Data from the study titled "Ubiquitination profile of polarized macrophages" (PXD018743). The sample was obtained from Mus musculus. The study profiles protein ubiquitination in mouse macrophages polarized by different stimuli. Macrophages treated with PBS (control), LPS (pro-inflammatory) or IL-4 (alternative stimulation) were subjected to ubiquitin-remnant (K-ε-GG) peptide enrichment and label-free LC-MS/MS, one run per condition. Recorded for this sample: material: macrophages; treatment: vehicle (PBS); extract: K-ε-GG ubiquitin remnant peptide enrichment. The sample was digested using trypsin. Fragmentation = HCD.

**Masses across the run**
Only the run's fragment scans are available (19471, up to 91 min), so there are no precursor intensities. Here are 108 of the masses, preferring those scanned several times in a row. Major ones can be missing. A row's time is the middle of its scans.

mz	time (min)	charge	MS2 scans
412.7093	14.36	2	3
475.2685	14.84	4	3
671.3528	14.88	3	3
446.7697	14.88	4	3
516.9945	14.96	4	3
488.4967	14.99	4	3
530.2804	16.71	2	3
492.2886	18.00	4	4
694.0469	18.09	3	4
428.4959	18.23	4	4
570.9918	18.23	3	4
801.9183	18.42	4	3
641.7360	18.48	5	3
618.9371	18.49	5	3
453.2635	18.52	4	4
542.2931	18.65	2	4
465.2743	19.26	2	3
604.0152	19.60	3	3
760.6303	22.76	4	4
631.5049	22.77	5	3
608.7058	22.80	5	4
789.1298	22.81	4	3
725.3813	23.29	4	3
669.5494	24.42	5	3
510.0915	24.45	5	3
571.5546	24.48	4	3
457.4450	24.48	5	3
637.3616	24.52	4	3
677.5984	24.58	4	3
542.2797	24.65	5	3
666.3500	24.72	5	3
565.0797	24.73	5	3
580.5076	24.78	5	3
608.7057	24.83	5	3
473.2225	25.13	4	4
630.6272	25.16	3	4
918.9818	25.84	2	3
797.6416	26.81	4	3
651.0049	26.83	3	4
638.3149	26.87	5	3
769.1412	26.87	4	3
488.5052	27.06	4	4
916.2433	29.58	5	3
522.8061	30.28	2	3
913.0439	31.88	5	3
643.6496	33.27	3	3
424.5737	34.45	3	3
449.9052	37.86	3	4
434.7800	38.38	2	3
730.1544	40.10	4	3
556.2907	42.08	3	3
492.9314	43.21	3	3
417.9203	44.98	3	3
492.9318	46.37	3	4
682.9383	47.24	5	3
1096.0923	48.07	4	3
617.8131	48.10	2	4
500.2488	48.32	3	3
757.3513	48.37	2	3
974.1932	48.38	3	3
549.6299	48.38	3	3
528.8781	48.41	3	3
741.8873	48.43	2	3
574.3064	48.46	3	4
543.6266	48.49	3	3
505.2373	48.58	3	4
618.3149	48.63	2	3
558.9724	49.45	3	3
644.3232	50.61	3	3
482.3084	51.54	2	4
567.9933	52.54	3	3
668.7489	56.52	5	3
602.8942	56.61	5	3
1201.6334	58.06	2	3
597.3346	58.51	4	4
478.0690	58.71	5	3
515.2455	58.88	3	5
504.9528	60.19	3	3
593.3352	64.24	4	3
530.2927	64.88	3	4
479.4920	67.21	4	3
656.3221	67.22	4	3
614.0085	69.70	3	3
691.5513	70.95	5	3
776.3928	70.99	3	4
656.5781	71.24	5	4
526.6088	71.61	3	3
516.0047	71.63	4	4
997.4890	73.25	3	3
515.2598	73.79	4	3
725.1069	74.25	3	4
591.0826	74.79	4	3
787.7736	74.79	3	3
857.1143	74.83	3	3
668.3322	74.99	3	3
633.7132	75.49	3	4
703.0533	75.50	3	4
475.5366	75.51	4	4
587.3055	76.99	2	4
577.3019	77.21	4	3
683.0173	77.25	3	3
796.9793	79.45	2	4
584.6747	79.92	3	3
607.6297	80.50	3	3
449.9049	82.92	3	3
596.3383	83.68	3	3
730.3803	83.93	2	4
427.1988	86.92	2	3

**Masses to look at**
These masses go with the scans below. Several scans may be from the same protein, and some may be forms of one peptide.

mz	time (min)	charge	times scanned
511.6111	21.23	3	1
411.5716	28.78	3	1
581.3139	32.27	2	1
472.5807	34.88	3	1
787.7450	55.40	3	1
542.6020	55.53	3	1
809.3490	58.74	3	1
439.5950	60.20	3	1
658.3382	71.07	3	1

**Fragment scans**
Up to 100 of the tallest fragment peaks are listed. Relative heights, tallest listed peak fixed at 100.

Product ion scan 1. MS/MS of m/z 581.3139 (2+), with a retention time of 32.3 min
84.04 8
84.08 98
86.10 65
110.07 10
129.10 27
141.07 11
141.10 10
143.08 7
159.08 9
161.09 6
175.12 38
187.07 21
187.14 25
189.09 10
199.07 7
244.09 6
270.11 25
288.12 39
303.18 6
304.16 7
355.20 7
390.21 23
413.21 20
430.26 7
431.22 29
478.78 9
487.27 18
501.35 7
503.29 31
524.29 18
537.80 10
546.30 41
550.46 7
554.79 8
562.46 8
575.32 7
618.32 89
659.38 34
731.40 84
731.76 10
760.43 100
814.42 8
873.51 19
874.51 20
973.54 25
Sequence: STK[GG]IDLSGAR
Match confidence: high
Also possible: nothing close
Fragment annotation: 618.32 y6; 731.40 y7; 86.10 L/I immonium; 175.12 y1; 503.29 y5; 431.22 b3; 973.54 y8; 390.21 y4; 413.21 b3-H2O; 487.27 y8++; 189.09 b2; 537.80 y9++; 303.18 y3; 161.09 a2

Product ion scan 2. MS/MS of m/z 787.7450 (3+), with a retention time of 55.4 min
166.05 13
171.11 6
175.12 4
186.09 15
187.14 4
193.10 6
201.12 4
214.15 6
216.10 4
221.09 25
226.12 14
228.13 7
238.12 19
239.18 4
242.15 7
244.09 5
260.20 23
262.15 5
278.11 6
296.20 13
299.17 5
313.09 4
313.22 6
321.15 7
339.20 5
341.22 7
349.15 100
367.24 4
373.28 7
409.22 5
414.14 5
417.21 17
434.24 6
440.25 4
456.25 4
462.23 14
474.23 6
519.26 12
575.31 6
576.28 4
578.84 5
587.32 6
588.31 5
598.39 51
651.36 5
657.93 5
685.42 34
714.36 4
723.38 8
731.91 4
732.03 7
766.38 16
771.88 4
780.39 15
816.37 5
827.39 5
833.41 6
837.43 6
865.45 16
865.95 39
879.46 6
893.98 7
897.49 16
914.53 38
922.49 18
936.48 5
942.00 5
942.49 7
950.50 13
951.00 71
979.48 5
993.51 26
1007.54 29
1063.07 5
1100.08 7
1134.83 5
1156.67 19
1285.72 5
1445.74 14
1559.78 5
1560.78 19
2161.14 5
Sequence: YGQLGLGIDC[Carbamidomethyl]QK[GG]QTSPQLIK
Match confidence: high
Also possible: nothing close
Fragment annotation: 349.15 b3; 598.39 y5; 914.53 y8; 685.42 y6; 221.09 b2; 260.20 y2; 1156.67 y9; 865.45 y14++; 897.49 y8-NH3; 186.09 int(GQ); 780.39 y12++; 462.23 b4; 226.12 int(PQ); 950.50 y16++; 519.26 b5; 242.15 int(QL); 373.28 y3; 341.22 int(LGLG); 228.13 int(GLG); 321.15 a3; 214.15 int(QL-CO); 193.10 a2; 171.11 int(LG); 1559.78 y12; 578.84 y9++; 339.20 int(PQL); 299.17 int(GQL); 771.88 y12-NH3++; 714.36 y11-NH3++; 187.14 y3++

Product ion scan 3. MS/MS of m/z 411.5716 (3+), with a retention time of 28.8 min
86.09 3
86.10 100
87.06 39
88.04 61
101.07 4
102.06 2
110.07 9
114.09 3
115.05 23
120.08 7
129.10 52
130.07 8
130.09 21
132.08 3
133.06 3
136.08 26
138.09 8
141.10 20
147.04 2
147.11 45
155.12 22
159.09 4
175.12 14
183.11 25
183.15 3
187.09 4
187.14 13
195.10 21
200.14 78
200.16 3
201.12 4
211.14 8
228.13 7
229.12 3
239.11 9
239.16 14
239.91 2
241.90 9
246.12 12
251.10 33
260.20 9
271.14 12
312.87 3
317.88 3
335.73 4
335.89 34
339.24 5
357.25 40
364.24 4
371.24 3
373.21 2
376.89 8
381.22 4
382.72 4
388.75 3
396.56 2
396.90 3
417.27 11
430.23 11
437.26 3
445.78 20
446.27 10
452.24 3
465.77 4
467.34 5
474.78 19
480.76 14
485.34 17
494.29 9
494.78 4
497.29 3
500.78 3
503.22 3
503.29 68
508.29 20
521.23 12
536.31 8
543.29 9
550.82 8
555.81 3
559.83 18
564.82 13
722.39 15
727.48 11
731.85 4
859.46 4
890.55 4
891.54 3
Sequence: NIDYK[GG]KPLK
Match confidence: high
Also possible: nothing close
Fragment annotation: 86.10 L/I immonium; 200.14 a2; 503.29 y7++; 88.04 D immonium; 129.10 y1-H2O; 147.11 y1; 357.25 y3; 87.06 a1; 136.08 Y immonium; 130.09 y1-NH3; 445.78 y6++; 559.83 y8++; 485.34 y4; 521.23 int(DYK[GG]); 727.48 y5; 494.29 y7-H2O++; 260.20 y2; 211.14 int(PL); 228.13 b2; 339.24 y3-H2O; 467.34 y4-H2O; 201.12 int(ID-CO); 494.78 y7-NH3++; 890.55 y6; 364.24 y5++; 183.15 int(PL-CO); 229.12 int(ID); 371.24 int(K[GG]K); 437.26 y6-NH3++

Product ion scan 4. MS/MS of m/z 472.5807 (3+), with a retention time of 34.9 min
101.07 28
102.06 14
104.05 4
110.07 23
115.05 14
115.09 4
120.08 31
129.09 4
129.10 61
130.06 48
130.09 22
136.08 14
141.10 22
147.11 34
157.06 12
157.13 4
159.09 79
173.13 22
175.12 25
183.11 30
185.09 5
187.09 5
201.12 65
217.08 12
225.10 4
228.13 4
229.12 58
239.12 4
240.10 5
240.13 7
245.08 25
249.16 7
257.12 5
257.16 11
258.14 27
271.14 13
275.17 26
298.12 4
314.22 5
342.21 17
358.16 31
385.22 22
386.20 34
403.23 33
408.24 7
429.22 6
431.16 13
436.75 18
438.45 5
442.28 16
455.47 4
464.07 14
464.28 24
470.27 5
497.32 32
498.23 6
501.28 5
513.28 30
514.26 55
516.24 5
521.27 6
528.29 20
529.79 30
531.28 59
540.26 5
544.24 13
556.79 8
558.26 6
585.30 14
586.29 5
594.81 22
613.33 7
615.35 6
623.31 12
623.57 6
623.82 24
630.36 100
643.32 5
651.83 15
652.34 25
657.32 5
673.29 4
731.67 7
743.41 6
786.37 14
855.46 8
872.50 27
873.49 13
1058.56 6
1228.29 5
Sequence: LDEWK[GG]VQQQK
Match confidence: high
Also possible: nothing close
Fragment annotation: 630.36 y5; 159.09 W immonium; 201.12 a2; 129.10 y1-H2O; 531.28 y4; 229.12 b2; 514.26 y4-NH3; 386.20 y3-NH3; 147.11 y1; 403.23 y3; 358.16 b3; 513.28 y4-H2O; 529.79 y7++; 101.07 Q immonium; 872.50 y6; 258.14 y2-NH3; 275.17 y2; 245.08 int(DE); 385.22 y3-H2O; 130.09 y1-NH3; 528.29 int(WK[GG]V); 436.75 y6++; 342.21 int(K[GG]V); 651.83 y9++; 102.06 E immonium; 585.30 y8-H2O++; 786.37 b5; 431.16 int(DEW); 544.24 b4; 217.08 int(DE-CO); 257.16 y2-H2O; 855.46 y6-NH3; 613.33 y5-NH3; 558.26 int(EWK[GG]); 521.27 y7-NH3++; 429.22 int(WK[GG]); 257.12 int(QQ); 314.22 int(K[GG]V-CO); 540.26 int(EWK[GG]-H2O); 673.29 int(DEWK[GG]); 228.13 int(VQ)

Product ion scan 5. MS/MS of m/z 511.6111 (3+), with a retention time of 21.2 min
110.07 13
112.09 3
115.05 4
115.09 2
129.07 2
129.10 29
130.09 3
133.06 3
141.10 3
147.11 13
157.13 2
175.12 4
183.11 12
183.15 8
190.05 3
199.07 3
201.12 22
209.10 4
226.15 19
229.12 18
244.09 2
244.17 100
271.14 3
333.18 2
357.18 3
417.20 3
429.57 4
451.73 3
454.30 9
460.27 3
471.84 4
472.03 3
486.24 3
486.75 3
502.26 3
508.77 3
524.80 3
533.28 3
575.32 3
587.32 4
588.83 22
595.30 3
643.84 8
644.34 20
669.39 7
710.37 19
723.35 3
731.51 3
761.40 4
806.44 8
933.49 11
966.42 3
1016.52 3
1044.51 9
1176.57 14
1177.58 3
Sequence: LDQGAK[GG]HSQPIPK
Match confidence: high
Also possible: nothing close
Fragment annotation: 244.17 y2; 129.10 y1-H2O; 588.83 y10++; 201.12 a2; 644.34 y11-NH3++; 226.15 y2-H2O; 710.37 y12++; 229.12 b2; 1176.57 b10; 147.11 y1; 110.07 H immonium; 454.30 y4; 643.84 y11-H2O++; 806.44 y7; 669.39 y6; 357.18 b3; 524.80 y8++; 130.09 y1-NH3; 244.09 int(DQ); 129.07 int(GA)

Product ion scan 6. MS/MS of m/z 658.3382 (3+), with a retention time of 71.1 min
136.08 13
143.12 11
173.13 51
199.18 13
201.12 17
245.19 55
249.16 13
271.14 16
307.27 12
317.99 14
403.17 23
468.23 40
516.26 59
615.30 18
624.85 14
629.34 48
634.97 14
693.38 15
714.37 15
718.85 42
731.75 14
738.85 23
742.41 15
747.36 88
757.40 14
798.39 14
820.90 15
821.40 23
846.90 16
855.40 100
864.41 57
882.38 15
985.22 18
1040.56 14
Sequence: C[Carbamidomethyl]K[GG]LIQAIDHNEGFSLI picked at isotope +1
Match confidence: high
Also possible: nothing close
Fragment annotation: 855.40 b14-H2O++; 747.36 b12++; 516.26 b3; 864.41 b14++; 245.19 y2; 173.13 int(SL-CO); 629.34 b4; 718.85 b11++; 821.40 b13++ M+1; 738.85 b12-NH3++; 403.17 b2; 201.12 int(SL); 820.90 b13++; 757.40 b5

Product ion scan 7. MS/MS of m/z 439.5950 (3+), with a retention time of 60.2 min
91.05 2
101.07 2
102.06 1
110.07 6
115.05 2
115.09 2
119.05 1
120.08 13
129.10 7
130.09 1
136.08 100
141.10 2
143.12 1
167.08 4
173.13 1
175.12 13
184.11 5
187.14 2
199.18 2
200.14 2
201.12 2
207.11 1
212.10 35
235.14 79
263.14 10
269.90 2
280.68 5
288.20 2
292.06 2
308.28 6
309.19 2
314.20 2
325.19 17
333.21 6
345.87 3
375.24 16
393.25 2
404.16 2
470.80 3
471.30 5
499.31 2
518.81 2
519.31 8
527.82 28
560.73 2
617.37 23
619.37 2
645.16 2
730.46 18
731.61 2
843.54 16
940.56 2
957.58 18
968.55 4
Sequence: YVPNLLK[GG]SLR
Match confidence: high
Also possible: nothing close
Fragment annotation: 136.08 Y immonium; 235.14 a2; 212.10 int(PN); 527.82 y8++; 617.37 y4; 957.58 y7; 730.46 y5; 325.19 int(PNL); 375.24 y3; 843.54 y6; 175.12 y1; 263.14 b2; 519.31 y8-NH3++; 184.11 int(PN-CO); 201.12 int(SL); 288.20 y2; 309.19 y4++; 940.56 y7-NH3; 518.81 y8-H2O++; 173.13 int(SL-CO)

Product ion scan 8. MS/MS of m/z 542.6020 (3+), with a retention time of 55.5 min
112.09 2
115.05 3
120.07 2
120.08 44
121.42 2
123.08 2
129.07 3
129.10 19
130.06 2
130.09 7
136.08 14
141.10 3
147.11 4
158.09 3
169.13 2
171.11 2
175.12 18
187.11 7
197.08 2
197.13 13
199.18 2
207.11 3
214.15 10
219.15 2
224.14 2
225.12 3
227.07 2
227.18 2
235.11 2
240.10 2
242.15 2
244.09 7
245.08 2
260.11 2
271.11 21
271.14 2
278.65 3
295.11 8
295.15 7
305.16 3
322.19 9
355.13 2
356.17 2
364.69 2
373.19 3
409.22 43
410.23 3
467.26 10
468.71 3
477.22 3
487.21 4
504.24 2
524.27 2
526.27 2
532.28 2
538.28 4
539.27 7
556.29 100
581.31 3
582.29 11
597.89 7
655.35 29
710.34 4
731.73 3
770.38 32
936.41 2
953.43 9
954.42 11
Sequence: QLK[GG]DEQDVFSFR
Match confidence: high
Also possible: nothing close
Fragment annotation: 556.29 y4; 120.08 F immonium; 409.22 y3; 770.38 y6; 655.35 y5; 175.12 y1; 954.42 b7-NH3; 582.29 b4-NH3; 214.15 a2; 467.26 b3-NH3; 322.19 y2; 953.43 b7-H2O; 244.09 int(QD); 538.28 y4-H2O; 487.21 int(K[GG]DE); 710.34 b5-H2O; 581.31 b4-H2O; 207.11 int(FS-CO); 158.09 y1-NH3; 477.22 b7-H2O++; 278.65 y4++; 305.16 y2-NH3; 225.12 b2-NH3; 356.17 b5-NH3++; 245.08 int(DE); 242.15 b2; 224.14 b2-H2O; 235.11 int(FS); 227.07 int(DE-H2O); 112.09 R-NH3 immonium

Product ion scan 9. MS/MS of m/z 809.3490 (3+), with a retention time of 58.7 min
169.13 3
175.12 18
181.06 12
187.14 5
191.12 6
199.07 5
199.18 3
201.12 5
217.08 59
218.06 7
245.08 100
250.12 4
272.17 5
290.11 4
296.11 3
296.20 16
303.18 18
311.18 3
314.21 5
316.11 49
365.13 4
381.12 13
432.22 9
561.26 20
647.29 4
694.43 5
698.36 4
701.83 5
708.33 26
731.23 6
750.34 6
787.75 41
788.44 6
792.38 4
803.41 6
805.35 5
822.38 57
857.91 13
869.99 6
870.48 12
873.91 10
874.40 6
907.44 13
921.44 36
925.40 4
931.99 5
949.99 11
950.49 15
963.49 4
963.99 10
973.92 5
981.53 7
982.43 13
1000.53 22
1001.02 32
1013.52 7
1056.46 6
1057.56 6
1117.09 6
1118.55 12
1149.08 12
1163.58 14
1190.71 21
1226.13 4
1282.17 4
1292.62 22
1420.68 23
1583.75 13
Sequence: DEAFGC[Carbamidomethyl]YYQEK[GG]VNFEEQR
Match confidence: high
Also possible: nothing close
Fragment annotation: 245.08 b2; 217.08 a2; 822.38 y6; 316.11 b3; 921.44 y7; 708.33 y5; 1420.68 y10; 1292.62 y9; 561.26 y4; 303.18 y2; 175.12 y1; 1163.58 y8; 381.12 int(GC[Carbamidomethyl]Y); 1583.75 y11; 982.43 y14++; 873.91 y12++; 432.22 y3; 218.06 int(GC[Carbamidomethyl]); 701.83 y10-H2O++; 805.35 y6-NH3; 973.92 y14-NH3++; 365.13 int(FGC[Carbamidomethyl]); 792.38 y11++

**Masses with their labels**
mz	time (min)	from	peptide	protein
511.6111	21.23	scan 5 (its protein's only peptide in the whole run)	LDQGAK[GG]HSQPIPK	Pir (rests on one peptide)
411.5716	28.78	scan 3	NIDYK[GG]KPLK	Herc4
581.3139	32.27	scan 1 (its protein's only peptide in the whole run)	STK[GG]IDLSGAR	Gmeb2 (rests on one peptide)
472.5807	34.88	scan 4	LDEWK[GG]VQQQK	Stat2
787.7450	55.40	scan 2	YGQLGLGIDC[Carbamidomethyl]QK[GG]QTSPQLIK	Herc4
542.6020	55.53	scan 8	QLK[GG]DEQDVFSFR	Stat2
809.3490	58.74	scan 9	DEAFGC[Carbamidomethyl]YYQEK[GG]VNFEEQR	Stat2
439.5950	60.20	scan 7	YVPNLLK[GG]SLR	Herc4
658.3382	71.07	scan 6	C[Carbamidomethyl]K[GG]LIQAIDHNEGFSLI picked at isotope +1	Herc4

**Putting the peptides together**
- Scans 2, 3, 6 and 7: 4 peptides of Probable E3 ubiquitin-protein ligase HERC4 (Herc4, Q6PAV2). These scans cover residues 166-185, 231-240, 731-739 and 1042-1057 of its 1057 residues.
- Scans 4, 8 and 9: 3 peptides of Signal transducer and activator of transcription (Stat2, Q3UDU1). These scans cover residues 164-175, 234-243 and 669-686 of its 931 residues.